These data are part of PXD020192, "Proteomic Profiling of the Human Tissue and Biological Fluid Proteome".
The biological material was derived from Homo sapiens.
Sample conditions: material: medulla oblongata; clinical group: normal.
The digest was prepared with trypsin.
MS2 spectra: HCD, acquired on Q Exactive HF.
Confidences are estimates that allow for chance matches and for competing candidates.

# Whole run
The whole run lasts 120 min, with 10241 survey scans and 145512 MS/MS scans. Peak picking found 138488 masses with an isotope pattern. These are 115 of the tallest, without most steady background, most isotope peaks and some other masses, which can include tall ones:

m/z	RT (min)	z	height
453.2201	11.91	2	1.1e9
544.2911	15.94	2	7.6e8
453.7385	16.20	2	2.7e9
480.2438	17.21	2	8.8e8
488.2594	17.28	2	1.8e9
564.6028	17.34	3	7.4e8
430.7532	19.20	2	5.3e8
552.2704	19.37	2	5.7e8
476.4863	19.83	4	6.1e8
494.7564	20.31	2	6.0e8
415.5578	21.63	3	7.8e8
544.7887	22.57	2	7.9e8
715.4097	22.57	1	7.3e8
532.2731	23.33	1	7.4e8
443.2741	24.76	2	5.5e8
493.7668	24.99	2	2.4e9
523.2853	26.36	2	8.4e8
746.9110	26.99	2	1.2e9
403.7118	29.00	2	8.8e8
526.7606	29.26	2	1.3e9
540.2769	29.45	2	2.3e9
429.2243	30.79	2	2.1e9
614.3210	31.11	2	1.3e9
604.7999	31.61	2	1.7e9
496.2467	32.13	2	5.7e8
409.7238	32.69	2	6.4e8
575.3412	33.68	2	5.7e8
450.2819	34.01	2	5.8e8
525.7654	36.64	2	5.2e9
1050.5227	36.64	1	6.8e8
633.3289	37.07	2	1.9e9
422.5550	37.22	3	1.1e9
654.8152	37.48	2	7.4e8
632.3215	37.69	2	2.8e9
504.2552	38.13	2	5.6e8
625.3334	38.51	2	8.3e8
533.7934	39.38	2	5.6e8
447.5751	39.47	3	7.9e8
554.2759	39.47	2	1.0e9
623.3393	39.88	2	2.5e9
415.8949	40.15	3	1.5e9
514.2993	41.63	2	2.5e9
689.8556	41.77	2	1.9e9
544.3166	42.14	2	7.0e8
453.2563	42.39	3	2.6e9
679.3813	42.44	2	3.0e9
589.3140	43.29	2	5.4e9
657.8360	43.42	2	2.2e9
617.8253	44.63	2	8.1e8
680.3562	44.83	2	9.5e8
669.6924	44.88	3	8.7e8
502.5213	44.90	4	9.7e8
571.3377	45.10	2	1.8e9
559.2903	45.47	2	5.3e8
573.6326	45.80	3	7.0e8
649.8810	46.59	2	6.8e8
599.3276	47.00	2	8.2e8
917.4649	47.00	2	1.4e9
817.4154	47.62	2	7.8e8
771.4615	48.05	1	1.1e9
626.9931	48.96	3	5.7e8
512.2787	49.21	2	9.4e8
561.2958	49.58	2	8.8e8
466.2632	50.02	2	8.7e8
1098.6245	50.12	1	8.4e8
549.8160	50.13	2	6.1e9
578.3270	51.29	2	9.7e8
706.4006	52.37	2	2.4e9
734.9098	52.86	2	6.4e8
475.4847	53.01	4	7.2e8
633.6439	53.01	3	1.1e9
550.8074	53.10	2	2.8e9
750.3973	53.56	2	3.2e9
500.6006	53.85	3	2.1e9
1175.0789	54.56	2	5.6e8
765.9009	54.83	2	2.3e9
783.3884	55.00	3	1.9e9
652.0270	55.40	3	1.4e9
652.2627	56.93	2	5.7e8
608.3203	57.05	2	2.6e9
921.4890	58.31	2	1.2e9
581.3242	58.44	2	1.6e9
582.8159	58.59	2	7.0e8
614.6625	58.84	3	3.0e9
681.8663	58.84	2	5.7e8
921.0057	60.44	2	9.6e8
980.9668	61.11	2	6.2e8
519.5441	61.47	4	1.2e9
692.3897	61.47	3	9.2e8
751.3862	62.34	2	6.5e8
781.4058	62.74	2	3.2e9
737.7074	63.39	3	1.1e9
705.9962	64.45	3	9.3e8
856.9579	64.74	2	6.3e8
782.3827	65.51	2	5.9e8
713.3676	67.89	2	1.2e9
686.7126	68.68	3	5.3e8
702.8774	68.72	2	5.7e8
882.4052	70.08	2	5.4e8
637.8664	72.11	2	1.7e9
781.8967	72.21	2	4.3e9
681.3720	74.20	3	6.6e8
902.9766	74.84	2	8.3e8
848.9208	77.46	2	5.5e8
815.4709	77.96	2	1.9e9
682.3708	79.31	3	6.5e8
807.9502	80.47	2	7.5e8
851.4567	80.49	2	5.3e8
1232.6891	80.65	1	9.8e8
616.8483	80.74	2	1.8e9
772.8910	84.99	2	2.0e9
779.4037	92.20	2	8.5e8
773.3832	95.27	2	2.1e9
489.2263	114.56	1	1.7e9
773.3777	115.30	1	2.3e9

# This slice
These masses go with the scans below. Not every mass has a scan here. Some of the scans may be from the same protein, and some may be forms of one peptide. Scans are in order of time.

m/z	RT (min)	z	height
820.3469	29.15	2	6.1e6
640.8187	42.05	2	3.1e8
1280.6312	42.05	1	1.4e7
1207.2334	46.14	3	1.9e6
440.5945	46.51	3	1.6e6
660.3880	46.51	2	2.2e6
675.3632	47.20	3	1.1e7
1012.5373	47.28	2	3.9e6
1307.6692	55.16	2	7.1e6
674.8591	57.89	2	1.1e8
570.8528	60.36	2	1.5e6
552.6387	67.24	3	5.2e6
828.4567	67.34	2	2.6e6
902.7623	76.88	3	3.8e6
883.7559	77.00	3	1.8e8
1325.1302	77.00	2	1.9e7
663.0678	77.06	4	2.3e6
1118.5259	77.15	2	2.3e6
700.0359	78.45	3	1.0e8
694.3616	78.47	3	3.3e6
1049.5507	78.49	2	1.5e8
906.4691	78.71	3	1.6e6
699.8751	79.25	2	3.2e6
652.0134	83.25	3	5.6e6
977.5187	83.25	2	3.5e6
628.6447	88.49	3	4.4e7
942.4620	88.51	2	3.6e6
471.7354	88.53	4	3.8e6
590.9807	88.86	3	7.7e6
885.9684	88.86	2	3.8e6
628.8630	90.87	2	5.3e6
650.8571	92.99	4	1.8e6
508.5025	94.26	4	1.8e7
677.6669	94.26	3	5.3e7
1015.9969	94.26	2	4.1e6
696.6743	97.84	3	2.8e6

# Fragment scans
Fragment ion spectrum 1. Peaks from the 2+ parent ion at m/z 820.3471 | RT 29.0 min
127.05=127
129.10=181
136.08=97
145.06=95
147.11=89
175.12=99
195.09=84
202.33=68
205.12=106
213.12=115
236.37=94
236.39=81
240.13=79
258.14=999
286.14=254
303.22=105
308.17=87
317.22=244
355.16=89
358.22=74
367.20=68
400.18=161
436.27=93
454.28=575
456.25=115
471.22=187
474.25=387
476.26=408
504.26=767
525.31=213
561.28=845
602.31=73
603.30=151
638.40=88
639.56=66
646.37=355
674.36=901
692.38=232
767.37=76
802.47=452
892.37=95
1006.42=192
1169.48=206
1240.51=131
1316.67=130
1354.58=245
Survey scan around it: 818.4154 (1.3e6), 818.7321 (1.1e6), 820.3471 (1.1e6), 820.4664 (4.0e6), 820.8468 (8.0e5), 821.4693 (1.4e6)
Proposed peptides: {"[Carbamidomethyl]-DINAYNC[Carbamidomethyl]EEPTEK": 0.60, "D[Carbamidomethyl]INAYNC[Carbamidomethyl]EEPTEK": 0.05}
These differ only in where the modification sits.
Assignments for the leading candidate: [(147.11, "y1"), (474.25, "y4"), (603.30, "y5"), (892.37, "y7"), (1006.42, "y8"), (1169.48, "y9"), (1240.51, "y10"), (1354.58, "y11"), (286.14, "b2"), (400.18, "b3"), (471.22, "b4"), (129.10, "y1-H2O"), (456.25, "y4-H2O"), (145.06, "a1"), (258.14, "a2"), (136.08, "imm(Y)")]

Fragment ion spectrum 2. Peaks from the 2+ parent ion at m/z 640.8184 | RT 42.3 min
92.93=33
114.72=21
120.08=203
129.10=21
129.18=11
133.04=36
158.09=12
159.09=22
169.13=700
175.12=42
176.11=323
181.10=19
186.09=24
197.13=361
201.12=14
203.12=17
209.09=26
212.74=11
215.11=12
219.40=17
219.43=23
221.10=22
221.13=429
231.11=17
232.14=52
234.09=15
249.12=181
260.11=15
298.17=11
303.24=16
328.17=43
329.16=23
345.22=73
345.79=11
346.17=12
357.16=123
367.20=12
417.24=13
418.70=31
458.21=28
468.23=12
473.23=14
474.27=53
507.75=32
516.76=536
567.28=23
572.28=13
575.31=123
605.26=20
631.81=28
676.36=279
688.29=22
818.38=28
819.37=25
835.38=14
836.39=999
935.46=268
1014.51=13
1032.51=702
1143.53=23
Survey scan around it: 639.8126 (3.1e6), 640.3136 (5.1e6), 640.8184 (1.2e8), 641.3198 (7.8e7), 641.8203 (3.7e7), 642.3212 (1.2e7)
Proposed peptides: {"FTPVC[Carbamidomethyl]TTELGR": 0.99}
Assignments: [(175.12, "y1"), (232.14, "y2"), (345.22, "y3"), (474.27, "y4"), (575.31, "y5"), (676.36, "y6"), (836.39, "y7"), (418.70, "y7++"), (935.46, "y8"), (468.23, "y8++"), (1032.51, "y9"), (516.76, "y9++"), (567.28, "y10++"), (249.12, "b2"), (346.17, "b3"), (158.09, "y1-NH3"), (215.11, "y2-NH3"), (818.38, "y7-H2O"), (819.37, "y7-NH3"), (1014.51, "y9-H2O"), (507.75, "y9-H2O++"), (231.11, "b2-H2O"), (328.17, "b3-H2O"), (221.13, "a2"), (631.81, "precursor-H2O++"), (169.13, "internal PV-CO"), (197.13, "internal PV"), (260.11, "internal VC[Carbamidomethyl]"), (298.17, "internal TPV"), (357.16, "internal PVC[Carbamidomethyl]"), (458.21, "internal TPVC[Carbamidomethyl]"), (688.29, "internal PVC[Carbamidomethyl]TTE"), (120.08, "imm(F)"), (133.04, "imm(C(cam))")]

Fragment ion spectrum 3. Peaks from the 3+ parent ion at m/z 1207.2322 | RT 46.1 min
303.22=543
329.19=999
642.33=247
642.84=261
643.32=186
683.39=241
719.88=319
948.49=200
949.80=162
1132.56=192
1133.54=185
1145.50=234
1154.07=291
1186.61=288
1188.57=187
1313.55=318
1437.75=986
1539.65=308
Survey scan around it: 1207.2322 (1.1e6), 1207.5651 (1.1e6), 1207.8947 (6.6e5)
Proposed peptides: {"DKDSPETEENPAPEPRSATEPGPPGYSVSPAVPGR isolated at M+2": 0.55, "DKDSPETEEN[Deamidated]PAPEPRSATEPGPPGYSVSPAVPGR isolated at M+1": 0.05}
A deamidated peptide is hard to tell from a heavier isotope of the unmodified one.
Assignments for the leading candidate: [(329.19, "y3"), (683.39, "y7"), (1186.61, "y12"), (642.33, "y13++"), (1437.75, "y15"), (1313.55, "b12"), (1539.65, "b14"), (642.84, "y13++ isotope")]

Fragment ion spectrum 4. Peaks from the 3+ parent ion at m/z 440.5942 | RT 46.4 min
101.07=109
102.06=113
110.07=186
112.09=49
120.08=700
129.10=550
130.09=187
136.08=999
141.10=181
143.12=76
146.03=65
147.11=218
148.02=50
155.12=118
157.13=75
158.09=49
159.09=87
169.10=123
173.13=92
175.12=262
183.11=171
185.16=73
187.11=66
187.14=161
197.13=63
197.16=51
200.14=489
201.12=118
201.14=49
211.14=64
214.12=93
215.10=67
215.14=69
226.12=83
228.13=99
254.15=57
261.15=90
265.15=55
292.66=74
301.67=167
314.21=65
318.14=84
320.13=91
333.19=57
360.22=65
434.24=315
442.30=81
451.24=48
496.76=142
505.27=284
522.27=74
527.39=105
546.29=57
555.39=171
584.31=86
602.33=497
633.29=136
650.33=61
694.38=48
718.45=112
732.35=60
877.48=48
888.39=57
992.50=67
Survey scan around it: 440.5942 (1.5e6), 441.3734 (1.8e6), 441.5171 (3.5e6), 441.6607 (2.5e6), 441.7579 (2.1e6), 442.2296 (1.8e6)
Proposed peptides: {"KLSILYPATTGR": 0.99}
Assignments: [(175.12, "y1"), (333.19, "y3"), (434.24, "y4"), (505.27, "y5"), (602.33, "y6"), (301.67, "y6++"), (442.30, "b4"), (555.39, "b5"), (718.45, "b6"), (158.09, "y1-NH3"), (584.31, "y6-H2O"), (292.66, "y6-H2O++"), (527.39, "a5"), (314.21, "internal LSI"), (112.09, "imm(R-NH3)"), (136.08, "imm(Y)")]

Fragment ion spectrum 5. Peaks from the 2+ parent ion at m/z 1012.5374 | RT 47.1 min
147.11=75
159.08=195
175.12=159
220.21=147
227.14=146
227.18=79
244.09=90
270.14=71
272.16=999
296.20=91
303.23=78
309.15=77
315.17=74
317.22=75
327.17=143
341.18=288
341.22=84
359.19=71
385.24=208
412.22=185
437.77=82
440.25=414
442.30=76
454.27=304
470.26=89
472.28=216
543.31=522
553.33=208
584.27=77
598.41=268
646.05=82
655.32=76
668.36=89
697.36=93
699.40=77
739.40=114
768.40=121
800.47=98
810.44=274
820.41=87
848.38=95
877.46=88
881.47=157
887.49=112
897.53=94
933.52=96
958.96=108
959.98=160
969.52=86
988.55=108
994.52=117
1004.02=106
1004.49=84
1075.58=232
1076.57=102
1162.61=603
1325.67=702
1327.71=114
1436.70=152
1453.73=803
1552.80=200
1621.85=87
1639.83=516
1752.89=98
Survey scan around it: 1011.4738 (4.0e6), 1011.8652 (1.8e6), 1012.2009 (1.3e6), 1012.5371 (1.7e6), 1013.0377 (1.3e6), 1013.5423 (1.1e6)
Proposed peptides: {"SALLSVQYSSTSSDRPVVK": 0.99}
Assignments: [(147.11, "y1"), (442.30, "y4"), (598.41, "y5"), (800.47, "y7"), (887.49, "y8"), (988.55, "y9"), (1075.58, "y10"), (1162.61, "y11"), (1325.67, "y12"), (1453.73, "y13"), (1552.80, "y14"), (1639.83, "y15"), (820.41, "y15++"), (1752.89, "y16"), (933.52, "y17++"), (159.08, "b2"), (272.16, "b3"), (385.24, "b4"), (472.28, "b5"), (699.40, "b7"), (1436.70, "y13-NH3"), (768.40, "y14-NH3++"), (454.27, "b5-H2O"), (553.33, "b6-H2O"), (1004.02, "precursor-NH3++"), (227.18, "internal LL"), (296.20, "internal PVV"), (315.17, "internal SVQ")]

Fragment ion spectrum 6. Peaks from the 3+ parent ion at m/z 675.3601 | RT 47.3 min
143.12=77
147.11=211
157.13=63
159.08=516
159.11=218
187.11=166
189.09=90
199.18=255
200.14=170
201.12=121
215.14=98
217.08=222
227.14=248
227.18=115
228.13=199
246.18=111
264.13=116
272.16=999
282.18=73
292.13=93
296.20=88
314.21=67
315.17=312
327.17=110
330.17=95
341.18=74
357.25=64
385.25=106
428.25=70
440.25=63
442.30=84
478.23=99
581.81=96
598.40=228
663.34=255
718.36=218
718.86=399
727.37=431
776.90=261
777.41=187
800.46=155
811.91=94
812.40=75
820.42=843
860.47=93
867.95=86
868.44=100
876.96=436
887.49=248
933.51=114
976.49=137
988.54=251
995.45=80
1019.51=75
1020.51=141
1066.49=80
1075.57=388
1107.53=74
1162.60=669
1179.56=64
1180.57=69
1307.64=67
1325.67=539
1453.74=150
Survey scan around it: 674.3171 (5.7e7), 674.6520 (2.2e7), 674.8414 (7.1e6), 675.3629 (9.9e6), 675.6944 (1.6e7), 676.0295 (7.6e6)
The same neutral mass as scan 5, in a different charge state and at about the same time. Shared peaks include scan 5's y8, y9, y10, y11, y12, y13, y15++ and y17++.
Proposed peptides: {"SALLSVQYSSTSSDRPVVK": 0.99}
Assignments: [(147.11, "y1"), (246.18, "y2"), (442.30, "y4"), (598.40, "y5"), (800.46, "y7"), (887.49, "y8"), (988.54, "y9"), (1075.57, "y10"), (1162.60, "y11"), (581.81, "y11++"), (1325.67, "y12"), (663.34, "y12++"), (1453.74, "y13"), (727.37, "y13++"), (776.90, "y14++"), (820.42, "y15++"), (876.96, "y16++"), (933.51, "y17++"), (159.08, "b2"), (272.16, "b3"), (385.25, "b4"), (718.36, "y13-H2O++"), (718.86, "y13-NH3++"), (867.95, "y16-H2O++"), (868.44, "y16-NH3++"), (1019.51, "b10-NH3"), (357.25, "a4"), (159.11, "internal SV-CO"), (187.11, "internal SV"), (189.09, "internal ST"), (199.18, "internal LL-CO"), (200.14, "internal VQ-CO"), (201.12, "internal LS"), (227.18, "internal LL"), (228.13, "internal VQ"), (264.13, "internal QY-CO"), (292.13, "internal QY"), (296.20, "internal PVV"), (314.21, "internal LLS"), (315.17, "internal SVQ"), (428.25, "internal LSVQ"), (478.23, "internal SVQY")]

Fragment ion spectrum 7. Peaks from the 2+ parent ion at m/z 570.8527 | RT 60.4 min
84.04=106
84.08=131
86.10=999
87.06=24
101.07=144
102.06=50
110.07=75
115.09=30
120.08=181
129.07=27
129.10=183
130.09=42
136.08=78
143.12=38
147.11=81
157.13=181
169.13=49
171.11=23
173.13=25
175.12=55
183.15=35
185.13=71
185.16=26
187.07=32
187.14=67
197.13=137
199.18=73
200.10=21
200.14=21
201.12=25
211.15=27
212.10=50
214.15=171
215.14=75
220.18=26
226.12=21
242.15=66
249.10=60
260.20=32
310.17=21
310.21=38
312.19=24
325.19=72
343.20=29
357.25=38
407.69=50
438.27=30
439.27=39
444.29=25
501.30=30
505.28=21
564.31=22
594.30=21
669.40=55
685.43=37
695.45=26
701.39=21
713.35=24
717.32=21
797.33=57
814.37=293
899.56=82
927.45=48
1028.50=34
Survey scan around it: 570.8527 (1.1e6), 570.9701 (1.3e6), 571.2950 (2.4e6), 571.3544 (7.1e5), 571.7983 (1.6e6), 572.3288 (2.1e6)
Proposed peptides: {"[Carbamidomethyl]-ALTLIAGSPLK": 0.75}
Assignments: [(147.11, "y1"), (260.20, "y2"), (357.25, "y3"), (501.30, "y5"), (685.43, "y7"), (899.56, "y9"), (129.07, "b1"), (242.15, "b2"), (343.20, "b3"), (129.10, "y1-H2O"), (130.09, "y1-NH3"), (325.19, "b3-H2O"), (438.27, "b4-H2O"), (101.07, "a1"), (214.15, "a2"), (84.08, "imm(K-NH3)"), (86.10, "imm(L/I)")]

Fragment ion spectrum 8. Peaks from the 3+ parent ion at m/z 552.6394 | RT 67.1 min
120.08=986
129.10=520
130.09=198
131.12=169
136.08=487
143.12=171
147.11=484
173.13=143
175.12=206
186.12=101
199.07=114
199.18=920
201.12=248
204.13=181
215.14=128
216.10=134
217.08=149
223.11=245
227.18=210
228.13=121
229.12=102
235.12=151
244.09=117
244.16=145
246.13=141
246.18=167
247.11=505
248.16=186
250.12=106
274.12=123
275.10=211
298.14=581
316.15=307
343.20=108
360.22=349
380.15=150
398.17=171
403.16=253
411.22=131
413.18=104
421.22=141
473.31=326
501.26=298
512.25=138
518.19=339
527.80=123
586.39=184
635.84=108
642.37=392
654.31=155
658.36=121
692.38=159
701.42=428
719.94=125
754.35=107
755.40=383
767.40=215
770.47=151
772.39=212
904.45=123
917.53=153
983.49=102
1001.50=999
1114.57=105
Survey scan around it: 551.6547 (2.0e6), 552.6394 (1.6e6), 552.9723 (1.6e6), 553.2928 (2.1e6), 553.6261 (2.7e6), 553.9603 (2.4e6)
Proposed peptides: {"LLDTVLPHLYNETK": 0.99}
Assignments: [(147.11, "y1"), (248.16, "y2"), (246.13, "y4++"), (654.31, "y5"), (767.40, "y6"), (904.45, "y7"), (1001.50, "y8"), (501.26, "y8++"), (227.18, "b2"), (755.40, "b13++"), (129.10, "y1-H2O"), (130.09, "y1-NH3"), (983.49, "y8-H2O"), (199.18, "a2"), (298.14, "internal DTV-H2O"), (316.15, "internal DTV"), (754.35, "internal PHLYNE"), (136.08, "imm(Y)")]

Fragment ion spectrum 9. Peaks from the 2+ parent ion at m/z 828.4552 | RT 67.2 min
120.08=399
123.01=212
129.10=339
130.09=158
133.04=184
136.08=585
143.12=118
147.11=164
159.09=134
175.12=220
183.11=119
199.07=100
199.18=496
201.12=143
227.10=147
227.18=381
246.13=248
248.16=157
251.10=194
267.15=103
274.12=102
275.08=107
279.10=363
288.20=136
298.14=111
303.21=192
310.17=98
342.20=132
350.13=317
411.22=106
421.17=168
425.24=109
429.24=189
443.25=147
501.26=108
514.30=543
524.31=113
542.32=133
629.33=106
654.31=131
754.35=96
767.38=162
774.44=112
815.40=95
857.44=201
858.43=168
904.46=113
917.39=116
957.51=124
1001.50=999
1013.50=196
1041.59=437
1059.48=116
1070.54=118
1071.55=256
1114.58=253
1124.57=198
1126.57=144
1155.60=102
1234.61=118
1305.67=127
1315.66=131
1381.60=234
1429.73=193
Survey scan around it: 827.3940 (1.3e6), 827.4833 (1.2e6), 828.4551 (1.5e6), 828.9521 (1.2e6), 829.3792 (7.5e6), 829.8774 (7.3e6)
Same neutral mass as scan 8, at another charge and at about the same time. The peaks in common include scan 8's b2, y1, y2, y5, y6, y7, y8 and y8++.
Proposed peptides: {"LLDTVLPHLYNETK": 0.99}
Assignments: [(147.11, "y1"), (248.16, "y2"), (654.31, "y5"), (767.38, "y6"), (904.46, "y7"), (1001.50, "y8"), (501.26, "y8++"), (1114.58, "y9"), (1429.73, "y12"), (227.18, "b2"), (342.20, "b3"), (443.25, "b4"), (542.32, "b5"), (129.10, "y1-H2O"), (130.09, "y1-NH3"), (425.24, "b4-H2O"), (524.31, "b5-H2O"), (199.18, "a2"), (429.24, "internal LDTV"), (754.35, "internal PHLYNE"), (136.08, "imm(Y)")]

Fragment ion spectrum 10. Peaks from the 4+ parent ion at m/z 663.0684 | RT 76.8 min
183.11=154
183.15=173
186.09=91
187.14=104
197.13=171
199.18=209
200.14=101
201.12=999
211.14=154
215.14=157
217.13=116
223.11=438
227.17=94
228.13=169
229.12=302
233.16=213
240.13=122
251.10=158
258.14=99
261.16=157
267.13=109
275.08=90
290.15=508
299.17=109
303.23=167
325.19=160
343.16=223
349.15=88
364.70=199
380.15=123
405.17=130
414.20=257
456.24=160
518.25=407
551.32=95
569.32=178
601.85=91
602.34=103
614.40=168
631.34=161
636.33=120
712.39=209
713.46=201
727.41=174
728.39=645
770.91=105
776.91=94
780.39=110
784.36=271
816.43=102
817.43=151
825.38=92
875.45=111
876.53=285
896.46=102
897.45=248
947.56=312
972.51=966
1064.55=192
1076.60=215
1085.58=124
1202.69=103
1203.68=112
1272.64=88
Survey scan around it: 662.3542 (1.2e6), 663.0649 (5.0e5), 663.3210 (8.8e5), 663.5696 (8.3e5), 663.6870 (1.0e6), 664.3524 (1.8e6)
Proposed peptides: {"DINAYNC[Carbamidomethyl]EEPTEKLPFPIIDDR": 0.99}
Assignments: [(290.15, "y2"), (405.17, "y3"), (518.25, "y4"), (631.34, "y5"), (728.39, "y6"), (364.70, "y6++"), (875.45, "y7"), (972.51, "y8"), (1085.58, "y9"), (770.91, "y13++"), (229.12, "b2"), (343.16, "b3"), (414.20, "b4"), (201.12, "a2"), (183.15, "internal LP-CO"), (186.09, "internal NA"), (199.18, "internal II-CO"), (200.14, "internal IN-CO"), (211.14, "internal LP"), (227.17, "internal II"), (228.13, "internal IN"), (240.13, "internal EK-H2O"), (258.14, "internal EK"), (275.08, "internal NC[Carbamidomethyl]"), (299.17, "internal INA"), (349.15, "internal NAY"), (456.24, "internal PTEK"), (569.32, "internal PTEKL")]

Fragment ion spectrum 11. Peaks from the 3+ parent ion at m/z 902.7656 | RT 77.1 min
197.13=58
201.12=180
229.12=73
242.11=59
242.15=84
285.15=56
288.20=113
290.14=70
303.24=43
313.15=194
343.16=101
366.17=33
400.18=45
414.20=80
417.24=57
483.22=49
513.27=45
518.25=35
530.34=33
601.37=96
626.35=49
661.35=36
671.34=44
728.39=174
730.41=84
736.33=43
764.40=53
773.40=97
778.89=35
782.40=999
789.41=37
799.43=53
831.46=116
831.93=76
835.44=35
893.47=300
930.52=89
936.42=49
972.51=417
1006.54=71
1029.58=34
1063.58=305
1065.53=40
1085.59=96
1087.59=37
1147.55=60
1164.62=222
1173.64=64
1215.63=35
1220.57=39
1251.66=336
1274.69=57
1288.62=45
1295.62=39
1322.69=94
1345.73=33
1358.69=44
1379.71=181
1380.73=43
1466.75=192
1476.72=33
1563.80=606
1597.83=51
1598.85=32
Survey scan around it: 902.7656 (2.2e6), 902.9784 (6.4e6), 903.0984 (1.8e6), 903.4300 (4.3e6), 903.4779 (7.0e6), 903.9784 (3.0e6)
Proposed peptides: {"DINAYNC[Carbamidomethyl]EEPTEK[Carbamidomethyl]LPFPIIDDR": 0.25, "DINAYNC[Carbamidomethyl]EEPTE[Carbamidomethyl]KLPFPIIDDR": 0.10}
These differ only in where the modification sits.
Assignments for the leading candidate: [(290.14, "y2"), (518.25, "y4"), (728.39, "y6"), (972.51, "y8"), (1085.59, "y9"), (799.43, "y13++"), (229.12, "b2"), (343.16, "b3"), (414.20, "b4"), (201.12, "a2")]

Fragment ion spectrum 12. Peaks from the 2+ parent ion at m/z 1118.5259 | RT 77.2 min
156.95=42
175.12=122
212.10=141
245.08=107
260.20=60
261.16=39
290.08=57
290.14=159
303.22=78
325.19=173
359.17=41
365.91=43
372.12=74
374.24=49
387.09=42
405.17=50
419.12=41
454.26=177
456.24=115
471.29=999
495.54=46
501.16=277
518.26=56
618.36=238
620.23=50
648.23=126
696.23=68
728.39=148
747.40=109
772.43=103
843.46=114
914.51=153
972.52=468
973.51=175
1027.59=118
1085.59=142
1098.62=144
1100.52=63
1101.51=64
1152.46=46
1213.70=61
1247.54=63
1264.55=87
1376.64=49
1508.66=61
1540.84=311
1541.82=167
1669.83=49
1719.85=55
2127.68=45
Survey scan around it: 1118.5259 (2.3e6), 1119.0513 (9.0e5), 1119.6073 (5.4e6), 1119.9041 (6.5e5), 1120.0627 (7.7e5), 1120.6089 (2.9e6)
Relative to scan 10, this peptide measures about 413.21 Da lighter. Shared peaks include that scan's y2, y3, y4, y6, y8 and y9.
Proposed peptides: {"YNC[Carbamidomethyl]EEPTEKLPFPIIDDR": 0.99}
Assignments: [(175.12, "y1"), (290.14, "y2"), (405.17, "y3"), (518.26, "y4"), (728.39, "y6"), (972.52, "y8"), (1085.59, "y9"), (1213.70, "y10"), (1540.84, "y13"), (696.23, "b5"), (1264.55, "b10"), (1508.66, "b12"), (1247.54, "b10-NH3"), (419.12, "internal C[Carbamidomethyl]EE"), (456.24, "internal PTEK"), (471.29, "internal FPII")]

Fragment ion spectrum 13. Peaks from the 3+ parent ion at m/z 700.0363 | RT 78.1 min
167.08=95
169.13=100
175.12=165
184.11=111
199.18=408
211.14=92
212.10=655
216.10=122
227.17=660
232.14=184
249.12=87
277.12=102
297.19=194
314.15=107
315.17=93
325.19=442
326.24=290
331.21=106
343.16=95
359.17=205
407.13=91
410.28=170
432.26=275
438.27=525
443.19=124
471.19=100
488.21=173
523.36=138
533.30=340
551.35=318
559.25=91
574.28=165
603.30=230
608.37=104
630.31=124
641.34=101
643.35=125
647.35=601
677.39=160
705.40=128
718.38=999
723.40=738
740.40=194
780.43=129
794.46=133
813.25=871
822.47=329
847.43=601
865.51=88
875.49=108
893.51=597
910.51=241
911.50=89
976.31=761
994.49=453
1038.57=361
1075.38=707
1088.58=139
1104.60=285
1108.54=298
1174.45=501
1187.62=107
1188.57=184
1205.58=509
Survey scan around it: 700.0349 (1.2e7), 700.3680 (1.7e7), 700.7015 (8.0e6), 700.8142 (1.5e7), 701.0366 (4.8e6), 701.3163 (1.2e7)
Proposed peptides: {"PGGLLLGDVAPNFEANTTVGR": 0.99}
Assignments: [(175.12, "y1"), (232.14, "y2"), (331.21, "y3"), (432.26, "y4"), (533.30, "y5"), (647.35, "y6"), (718.38, "y7"), (847.43, "y8"), (994.49, "y9"), (1108.54, "y10"), (1205.58, "y11"), (603.30, "y11++"), (212.10, "b3"), (325.19, "b4"), (438.27, "b5"), (551.35, "b6"), (608.37, "b7"), (723.40, "b8"), (822.47, "b9"), (893.51, "b10"), (1104.60, "b12"), (630.31, "y6-NH3"), (705.40, "b8-H2O"), (184.11, "a3"), (297.19, "a4"), (410.28, "a5"), (523.36, "a6"), (865.51, "a10"), (199.18, "internal LL-CO"), (216.10, "internal NT"), (227.17, "internal LL"), (249.12, "internal FE-CO"), (277.12, "internal FE"), (343.16, "internal GDVA"), (359.17, "internal PNF"), (488.21, "internal PNFE"), (559.25, "internal PNFEA")]

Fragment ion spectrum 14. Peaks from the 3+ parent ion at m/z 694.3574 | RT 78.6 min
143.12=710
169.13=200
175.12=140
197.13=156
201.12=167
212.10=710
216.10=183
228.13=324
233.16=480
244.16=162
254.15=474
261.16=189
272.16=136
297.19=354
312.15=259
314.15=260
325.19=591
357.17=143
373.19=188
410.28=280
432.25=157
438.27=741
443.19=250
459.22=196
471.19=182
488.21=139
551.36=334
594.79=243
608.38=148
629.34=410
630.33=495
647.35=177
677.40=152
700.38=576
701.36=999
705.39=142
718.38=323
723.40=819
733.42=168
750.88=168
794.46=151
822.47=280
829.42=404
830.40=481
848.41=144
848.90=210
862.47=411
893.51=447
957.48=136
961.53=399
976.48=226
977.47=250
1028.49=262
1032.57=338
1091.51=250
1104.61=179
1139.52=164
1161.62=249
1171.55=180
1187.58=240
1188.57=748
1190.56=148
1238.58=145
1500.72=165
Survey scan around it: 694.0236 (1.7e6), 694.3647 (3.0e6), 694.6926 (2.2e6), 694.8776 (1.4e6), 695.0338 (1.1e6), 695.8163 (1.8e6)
Proposed peptides: no reliable match

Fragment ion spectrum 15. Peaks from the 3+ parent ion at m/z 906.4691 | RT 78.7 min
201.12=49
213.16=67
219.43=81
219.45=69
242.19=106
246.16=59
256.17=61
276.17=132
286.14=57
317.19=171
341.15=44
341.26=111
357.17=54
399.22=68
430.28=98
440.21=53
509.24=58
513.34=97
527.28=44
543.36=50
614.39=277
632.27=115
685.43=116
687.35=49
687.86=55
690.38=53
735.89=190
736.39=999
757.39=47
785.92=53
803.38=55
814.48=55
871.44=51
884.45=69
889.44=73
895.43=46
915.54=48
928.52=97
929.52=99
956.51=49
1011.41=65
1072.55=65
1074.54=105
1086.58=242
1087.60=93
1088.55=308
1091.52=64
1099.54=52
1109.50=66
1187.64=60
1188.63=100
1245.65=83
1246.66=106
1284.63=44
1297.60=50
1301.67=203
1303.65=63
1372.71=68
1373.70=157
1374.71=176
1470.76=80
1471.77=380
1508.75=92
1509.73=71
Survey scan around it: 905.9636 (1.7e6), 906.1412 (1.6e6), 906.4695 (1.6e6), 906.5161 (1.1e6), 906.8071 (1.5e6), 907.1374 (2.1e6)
Proposed peptides: {"KLASLTPGFSGADVANVC[Carbamidomethyl]NEAALIAAR isolated at M+1": 0.90}
Assignments: [(246.16, "y2"), (317.19, "y3"), (430.28, "y4"), (543.36, "y5"), (685.43, "y7"), (814.48, "y8"), (928.52, "y9"), (1088.55, "y10"), (1187.64, "y11"), (1301.67, "y12"), (1372.71, "y13"), (1471.77, "y14"), (736.39, "y14++"), (242.19, "b2"), (513.34, "b5"), (614.39, "b6"), (915.54, "b9"), (1245.65, "b13"), (399.22, "y8-NH3++"), (1284.63, "y12-NH3"), (201.12, "internal SL"), (256.17, "internal AAL"), (286.14, "internal ADV"), (929.52, "y9 isotope"), (1188.63, "y11 isotope"), (1246.66, "b13 isotope")]

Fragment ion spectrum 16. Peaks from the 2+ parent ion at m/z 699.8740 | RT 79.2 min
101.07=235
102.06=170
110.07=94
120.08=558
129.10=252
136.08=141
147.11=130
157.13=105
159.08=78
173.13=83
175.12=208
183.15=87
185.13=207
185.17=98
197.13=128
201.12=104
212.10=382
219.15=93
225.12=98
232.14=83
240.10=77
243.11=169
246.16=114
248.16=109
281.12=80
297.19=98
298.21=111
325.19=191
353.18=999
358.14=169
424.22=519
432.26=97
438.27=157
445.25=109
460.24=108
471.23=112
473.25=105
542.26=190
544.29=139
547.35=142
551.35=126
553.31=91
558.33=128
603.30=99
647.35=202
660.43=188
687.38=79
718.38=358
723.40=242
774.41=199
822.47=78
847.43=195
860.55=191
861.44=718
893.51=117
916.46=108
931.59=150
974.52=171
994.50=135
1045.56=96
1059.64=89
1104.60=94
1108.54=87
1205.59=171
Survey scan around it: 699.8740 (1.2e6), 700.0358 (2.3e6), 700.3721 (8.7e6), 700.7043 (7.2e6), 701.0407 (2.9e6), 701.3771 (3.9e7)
Compared with scan 13, this peptide measures about 699.35 Da lighter. Shared peaks include that scan's b3, b4, b5, b6, b8, b9, b10 and b12.
Proposed peptides: {"PGGLLLGDVAPNFE": 0.90}
Assignments: [(212.10, "b3"), (325.19, "b4"), (438.27, "b5"), (551.35, "b6"), (723.40, "b8"), (822.47, "b9"), (893.51, "b10"), (1104.60, "b12"), (297.19, "a4"), (102.06, "imm(E)"), (120.08, "imm(F)")]

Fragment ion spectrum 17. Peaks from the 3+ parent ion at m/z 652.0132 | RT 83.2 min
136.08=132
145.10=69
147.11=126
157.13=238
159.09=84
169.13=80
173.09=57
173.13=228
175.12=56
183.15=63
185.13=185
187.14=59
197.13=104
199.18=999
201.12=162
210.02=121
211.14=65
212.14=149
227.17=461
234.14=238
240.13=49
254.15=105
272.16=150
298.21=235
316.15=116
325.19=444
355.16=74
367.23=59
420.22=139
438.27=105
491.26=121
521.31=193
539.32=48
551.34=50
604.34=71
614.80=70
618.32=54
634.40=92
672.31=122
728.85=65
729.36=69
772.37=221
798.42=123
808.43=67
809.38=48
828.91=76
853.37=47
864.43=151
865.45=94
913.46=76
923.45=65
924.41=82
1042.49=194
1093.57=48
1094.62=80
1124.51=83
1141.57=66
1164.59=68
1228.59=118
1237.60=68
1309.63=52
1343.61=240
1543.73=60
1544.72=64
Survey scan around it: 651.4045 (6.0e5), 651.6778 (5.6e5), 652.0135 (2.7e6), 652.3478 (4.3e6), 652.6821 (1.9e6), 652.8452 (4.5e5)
Proposed peptides: {"LIALSIDSVEDH[Carbamidomethyl]LAWSK": 0.90}
Assignments: [(147.11, "y1"), (234.14, "y2"), (420.22, "y3"), (491.26, "y4"), (604.34, "y5"), (798.42, "y6"), (913.46, "y7"), (1042.49, "y8"), (1141.57, "y9"), (1228.59, "y10"), (614.80, "y10++"), (1343.61, "y11"), (672.31, "y11++"), (728.85, "y12++"), (1543.73, "y13"), (772.37, "y13++"), (828.91, "y14++"), (864.43, "y15++"), (227.17, "b2"), (298.21, "b3"), (199.18, "a2"), (157.13, "internal IA-CO"), (173.13, "internal LS-CO"), (185.13, "internal IA"), (201.12, "internal LS"), (254.15, "internal ALS-H2O"), (272.16, "internal ALS"), (316.15, "internal SID"), (159.09, "imm(W)"), (1544.72, "y13 isotope")]

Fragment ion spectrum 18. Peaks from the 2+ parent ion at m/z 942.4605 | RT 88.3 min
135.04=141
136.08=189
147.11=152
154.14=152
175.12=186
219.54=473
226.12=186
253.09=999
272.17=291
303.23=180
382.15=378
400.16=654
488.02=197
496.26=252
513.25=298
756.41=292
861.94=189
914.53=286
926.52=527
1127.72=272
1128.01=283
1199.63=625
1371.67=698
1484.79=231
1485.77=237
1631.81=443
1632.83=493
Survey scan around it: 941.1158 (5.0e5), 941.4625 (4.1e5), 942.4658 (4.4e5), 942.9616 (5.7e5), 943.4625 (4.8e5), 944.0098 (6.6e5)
Proposed peptides: {"HDFLGDSWGILFSHPR": 0.99}
Assignments: [(175.12, "y1"), (272.17, "y2"), (496.26, "y4"), (756.41, "y6"), (926.52, "y8"), (1199.63, "y10"), (1371.67, "y12"), (1484.79, "y13"), (1631.81, "y14"), (253.09, "b2"), (400.16, "b3"), (513.25, "b4"), (382.15, "b3-H2O")]

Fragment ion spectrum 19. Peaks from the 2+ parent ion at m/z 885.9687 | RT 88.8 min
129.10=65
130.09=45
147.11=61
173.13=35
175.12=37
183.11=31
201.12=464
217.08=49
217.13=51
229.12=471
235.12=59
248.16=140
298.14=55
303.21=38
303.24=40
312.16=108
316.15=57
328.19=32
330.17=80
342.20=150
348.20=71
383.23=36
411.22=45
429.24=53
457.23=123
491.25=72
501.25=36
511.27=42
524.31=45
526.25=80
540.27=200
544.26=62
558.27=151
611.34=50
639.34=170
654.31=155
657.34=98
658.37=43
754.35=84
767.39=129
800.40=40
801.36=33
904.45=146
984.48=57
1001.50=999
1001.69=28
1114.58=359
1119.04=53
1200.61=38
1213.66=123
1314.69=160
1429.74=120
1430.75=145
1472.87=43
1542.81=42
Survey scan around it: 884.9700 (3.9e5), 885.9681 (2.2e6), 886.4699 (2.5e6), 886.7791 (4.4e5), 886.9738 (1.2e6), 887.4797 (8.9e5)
Relative to scan 8, the neutral mass is about 115.03 Da heavier. Shared peaks include scan 8's y1, y2, y5, y6, y7, y8 and y8++. Shifted by that mass: scan 8's b2 to 342.20 (b3 here).
Proposed peptides: {"DLLDTVLPHLYNETK": 0.99}
Assignments: [(147.11, "y1"), (248.16, "y2"), (491.25, "y4"), (654.31, "y5"), (767.39, "y6"), (904.45, "y7"), (1001.50, "y8"), (501.25, "y8++"), (1114.58, "y9"), (1213.66, "y10"), (1314.69, "y11"), (1429.74, "y12"), (1542.81, "y13"), (229.12, "b2"), (342.20, "b3"), (457.23, "b4"), (558.27, "b5"), (657.34, "b6"), (129.10, "y1-H2O"), (130.09, "y1-NH3"), (984.48, "y8-NH3"), (540.27, "b5-H2O"), (639.34, "b6-H2O"), (201.12, "a2"), (429.24, "a4"), (217.08, "internal DT"), (235.12, "internal PH"), (298.14, "internal DTV-H2O"), (312.16, "internal LDT-H2O"), (316.15, "internal DTV"), (330.17, "internal LDT"), (348.20, "internal LPH"), (754.35, "internal PHLYNE"), (1430.75, "y12 isotope")]

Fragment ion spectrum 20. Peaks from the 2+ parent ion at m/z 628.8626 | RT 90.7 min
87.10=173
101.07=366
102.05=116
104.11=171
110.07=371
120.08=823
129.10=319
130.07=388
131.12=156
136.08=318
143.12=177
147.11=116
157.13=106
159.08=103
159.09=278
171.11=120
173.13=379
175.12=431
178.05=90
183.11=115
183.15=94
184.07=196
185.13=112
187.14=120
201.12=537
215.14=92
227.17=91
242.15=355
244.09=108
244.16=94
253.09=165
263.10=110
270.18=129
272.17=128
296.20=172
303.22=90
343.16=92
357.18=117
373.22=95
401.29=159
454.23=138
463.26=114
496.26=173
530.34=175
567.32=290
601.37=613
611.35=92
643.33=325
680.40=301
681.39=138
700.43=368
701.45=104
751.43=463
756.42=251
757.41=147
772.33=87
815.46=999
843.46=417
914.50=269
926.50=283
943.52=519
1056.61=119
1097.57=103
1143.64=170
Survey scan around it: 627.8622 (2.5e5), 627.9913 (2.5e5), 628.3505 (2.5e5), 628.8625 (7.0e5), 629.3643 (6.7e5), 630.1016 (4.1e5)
Proposed peptides: {"LSLQDVAELIR": 0.99}
Assignments: [(175.12, "y1"), (401.29, "y3"), (530.34, "y4"), (601.37, "y5"), (700.43, "y6"), (815.46, "y7"), (943.52, "y8"), (1056.61, "y9"), (1143.64, "y10"), (201.12, "b2"), (926.50, "y8-NH3"), (463.26, "y8-H2O++"), (183.11, "b2-H2O"), (296.20, "b3-H2O"), (173.13, "a2"), (357.18, "internal LQD"), (101.07, "imm(Q)"), (102.05, "imm(E)")]

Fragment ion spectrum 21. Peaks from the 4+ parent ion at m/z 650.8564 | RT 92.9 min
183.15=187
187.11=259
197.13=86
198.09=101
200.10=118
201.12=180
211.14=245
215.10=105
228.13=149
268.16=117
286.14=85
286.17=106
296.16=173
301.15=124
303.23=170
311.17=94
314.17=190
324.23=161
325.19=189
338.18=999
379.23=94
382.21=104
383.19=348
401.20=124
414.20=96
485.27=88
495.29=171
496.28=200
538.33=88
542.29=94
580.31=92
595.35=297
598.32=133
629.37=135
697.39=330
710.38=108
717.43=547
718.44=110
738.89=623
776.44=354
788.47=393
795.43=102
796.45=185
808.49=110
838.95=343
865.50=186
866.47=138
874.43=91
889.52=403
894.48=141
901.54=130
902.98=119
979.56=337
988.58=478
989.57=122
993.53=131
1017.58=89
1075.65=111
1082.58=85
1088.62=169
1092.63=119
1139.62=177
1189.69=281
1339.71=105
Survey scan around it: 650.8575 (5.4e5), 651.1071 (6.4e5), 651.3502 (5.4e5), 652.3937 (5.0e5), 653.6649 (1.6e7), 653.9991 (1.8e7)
Proposed peptides: {"[Carbamidomethyl]-DKPVTVVQSIGTEVIGTLRPDYR": 0.15, "DK[Carbamidomethyl]PVTVVQSIGTEVIGTLRPDYR": 0.15, "D[Carbamidomethyl]KPVTVVQSIGTEVIGTLRPDYR": 0.05}
These differ only in where the modification sits.
Assignments for the leading candidate: [(338.18, "y2"), (595.35, "y10++"), (710.38, "y12++"), (738.89, "y13++"), (795.43, "y14++"), (838.95, "y15++"), (902.98, "y16++"), (301.15, "b2"), (598.32, "b5"), (697.39, "b6"), (796.45, "b7"), (894.48, "y16-NH3++"), (580.31, "b5-H2O"), (993.53, "b9-H2O"), (401.20, "internal IGTE")]

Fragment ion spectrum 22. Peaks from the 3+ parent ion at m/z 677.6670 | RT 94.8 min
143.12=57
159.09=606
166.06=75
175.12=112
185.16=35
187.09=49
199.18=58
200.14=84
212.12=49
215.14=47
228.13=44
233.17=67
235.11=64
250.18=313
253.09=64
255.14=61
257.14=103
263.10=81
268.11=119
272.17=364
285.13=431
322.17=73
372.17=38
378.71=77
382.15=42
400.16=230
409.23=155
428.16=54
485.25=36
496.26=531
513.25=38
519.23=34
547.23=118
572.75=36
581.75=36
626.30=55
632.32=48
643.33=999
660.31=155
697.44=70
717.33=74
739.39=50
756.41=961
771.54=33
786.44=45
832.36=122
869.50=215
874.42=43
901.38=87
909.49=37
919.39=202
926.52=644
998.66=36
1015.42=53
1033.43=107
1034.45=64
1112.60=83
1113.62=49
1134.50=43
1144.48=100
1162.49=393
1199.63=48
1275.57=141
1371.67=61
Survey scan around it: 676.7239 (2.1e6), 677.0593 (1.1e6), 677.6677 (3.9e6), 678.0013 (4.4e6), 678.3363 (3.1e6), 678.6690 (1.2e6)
Compared with scan 18, the neutral mass is about 147.07 Da heavier. Recurring here: that scan's y1, y2, y4, y6, y8, y10 and y12. Moved by the same mass: scan 18's b2 to 400.16 (b3 here), b3 to 547.23 (b4 here), b4 to 660.31 (b5 here).
Proposed peptides: {"FHDFLGDSWGILFSHPR": 0.99}
Assignments: [(175.12, "y1"), (272.17, "y2"), (409.23, "y3"), (496.26, "y4"), (643.33, "y5"), (322.17, "y5++"), (756.41, "y6"), (378.71, "y6++"), (869.50, "y7"), (926.52, "y8"), (1112.60, "y9"), (1199.63, "y10"), (1371.67, "y12"), (285.13, "b2"), (400.16, "b3"), (547.23, "b4"), (660.31, "b5"), (717.33, "b6"), (832.36, "b7"), (919.39, "b8"), (1162.49, "b10"), (581.75, "b10++"), (1275.57, "b11"), (255.14, "y2-NH3"), (626.30, "y5-NH3"), (739.39, "y6-NH3"), (909.49, "y8-NH3"), (382.15, "b3-H2O"), (901.38, "b8-H2O"), (1144.48, "b10-H2O"), (257.14, "a2"), (372.17, "a3"), (519.23, "a4"), (632.32, "a5"), (1134.50, "a10"), (235.11, "internal FS"), (253.09, "internal HD"), (263.10, "internal DF"), (485.25, "internal LFSH"), (513.25, "internal HDFL"), (159.09, "imm(W)")]

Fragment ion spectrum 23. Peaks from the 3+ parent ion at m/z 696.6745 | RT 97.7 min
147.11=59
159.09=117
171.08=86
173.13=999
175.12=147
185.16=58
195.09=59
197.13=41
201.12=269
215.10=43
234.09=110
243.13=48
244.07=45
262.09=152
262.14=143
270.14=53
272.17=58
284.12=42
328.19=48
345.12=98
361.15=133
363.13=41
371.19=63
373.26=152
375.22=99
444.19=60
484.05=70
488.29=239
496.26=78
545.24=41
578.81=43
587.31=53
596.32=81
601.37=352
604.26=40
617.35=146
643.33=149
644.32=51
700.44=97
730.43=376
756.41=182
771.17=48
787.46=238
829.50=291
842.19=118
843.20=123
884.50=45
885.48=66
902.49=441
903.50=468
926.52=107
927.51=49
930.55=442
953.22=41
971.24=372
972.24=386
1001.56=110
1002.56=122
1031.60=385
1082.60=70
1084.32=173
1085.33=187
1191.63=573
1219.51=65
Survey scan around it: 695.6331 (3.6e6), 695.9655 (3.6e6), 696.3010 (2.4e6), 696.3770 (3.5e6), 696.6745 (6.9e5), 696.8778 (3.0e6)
Proposed peptides: {"FH[Carbamidomethyl]DFLGDSWGILFSHPR": 0.20, "[Carbamidomethyl]-FHDFLGDSWGILFSHPR": 0.15}
These differ only in where the modification sits.
Assignments for the leading candidate: [(175.12, "y1"), (272.17, "y2"), (496.26, "y4"), (643.33, "y5"), (756.41, "y6"), (926.52, "y8"), (1219.51, "b10"), (159.09, "imm(W)")]

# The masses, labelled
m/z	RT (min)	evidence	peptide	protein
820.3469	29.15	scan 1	[Carbamidomethyl]-DINAYNC[Carbamidomethyl]EEPTEK (uncertain)	PRDX6, if the peptide is right
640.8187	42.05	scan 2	FTPVC[Carbamidomethyl]TTELGR	PRDX6
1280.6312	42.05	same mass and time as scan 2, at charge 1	FTPVC[Carbamidomethyl]TTELGR	PRDX6
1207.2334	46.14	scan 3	DKDSPETEENPAPEPRSATEPGPPGYSVSPAVPGR isolated at M+2 (uncertain)	HEPACAM, if the peptide is right
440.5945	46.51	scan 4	KLSILYPATTGR	PRDX6
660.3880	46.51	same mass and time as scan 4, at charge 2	KLSILYPATTGR	PRDX6
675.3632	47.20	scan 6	SALLSVQYSSTSSDRPVVK	HEPACAM
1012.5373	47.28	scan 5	SALLSVQYSSTSSDRPVVK	HEPACAM
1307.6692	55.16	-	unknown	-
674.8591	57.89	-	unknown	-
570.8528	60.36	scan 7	[Carbamidomethyl]-ALTLIAGSPLK (uncertain)	CAND1, if the peptide is right
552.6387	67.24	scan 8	LLDTVLPHLYNETK	CAND1
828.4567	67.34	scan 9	LLDTVLPHLYNETK	CAND1
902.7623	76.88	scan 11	DINAYNC[Carbamidomethyl]EEPTEK[Carbamidomethyl]LPFPIIDDR (only a guess)	PRDX6, if the peptide is right
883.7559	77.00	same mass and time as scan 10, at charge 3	DINAYNC[Carbamidomethyl]EEPTEKLPFPIIDDR	PRDX6
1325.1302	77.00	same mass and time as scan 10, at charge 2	DINAYNC[Carbamidomethyl]EEPTEKLPFPIIDDR	PRDX6
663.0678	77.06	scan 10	DINAYNC[Carbamidomethyl]EEPTEKLPFPIIDDR	PRDX6
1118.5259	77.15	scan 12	YNC[Carbamidomethyl]EEPTEKLPFPIIDDR	PRDX6
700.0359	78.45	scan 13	PGGLLLGDVAPNFEANTTVGR	PRDX6
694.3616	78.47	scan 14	unknown	-
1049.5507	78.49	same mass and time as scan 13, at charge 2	PGGLLLGDVAPNFEANTTVGR	PRDX6
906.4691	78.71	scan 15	KLASLTPGFSGADVANVC[Carbamidomethyl]NEAALIAAR isolated at M+1	-
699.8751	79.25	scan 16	PGGLLLGDVAPNFE	PRDX6
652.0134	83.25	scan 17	LIALSIDSVEDH[Carbamidomethyl]LAWSK	PRDX6
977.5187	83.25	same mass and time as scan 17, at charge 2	LIALSIDSVEDH[Carbamidomethyl]LAWSK	PRDX6
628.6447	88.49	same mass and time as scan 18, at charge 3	HDFLGDSWGILFSHPR	PRDX6
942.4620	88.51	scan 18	HDFLGDSWGILFSHPR	PRDX6
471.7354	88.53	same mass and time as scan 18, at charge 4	HDFLGDSWGILFSHPR	PRDX6
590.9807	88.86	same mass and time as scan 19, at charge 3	DLLDTVLPHLYNETK	CAND1
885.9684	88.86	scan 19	DLLDTVLPHLYNETK	CAND1
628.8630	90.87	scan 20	LSLQDVAELIR	SIRT3
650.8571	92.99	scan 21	[Carbamidomethyl]-DKPVTVVQSIGTEVIGTLRPDYR (only a guess)	HEPACAM, if the peptide is right
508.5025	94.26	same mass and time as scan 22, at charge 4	FHDFLGDSWGILFSHPR	PRDX6
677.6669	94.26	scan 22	FHDFLGDSWGILFSHPR	PRDX6
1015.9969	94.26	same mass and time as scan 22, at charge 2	FHDFLGDSWGILFSHPR	PRDX6
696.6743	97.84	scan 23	FH[Carbamidomethyl]DFLGDSWGILFSHPR (only a guess)	PRDX6, if the peptide is right

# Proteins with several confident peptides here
- Scans 2, 4, 10, 12, 13, 16, 17, 18 and 22: 9 peptides of Peroxiredoxin-6 (PRDX6, P30041). These scans cover residues 2-22, 25-41, 43-53, 68-106 and 144-155 of its 224 residues. Scans 1, 11 and 23 may belong here too.
- Scans 8, 9 and 19: 2 peptides of Cullin-associated NEDD8-dissociated protein 1 (CAND1, Q86VP6). These scans cover residues 1043-1057 of its 1230 residues. Scan 7 may belong here too.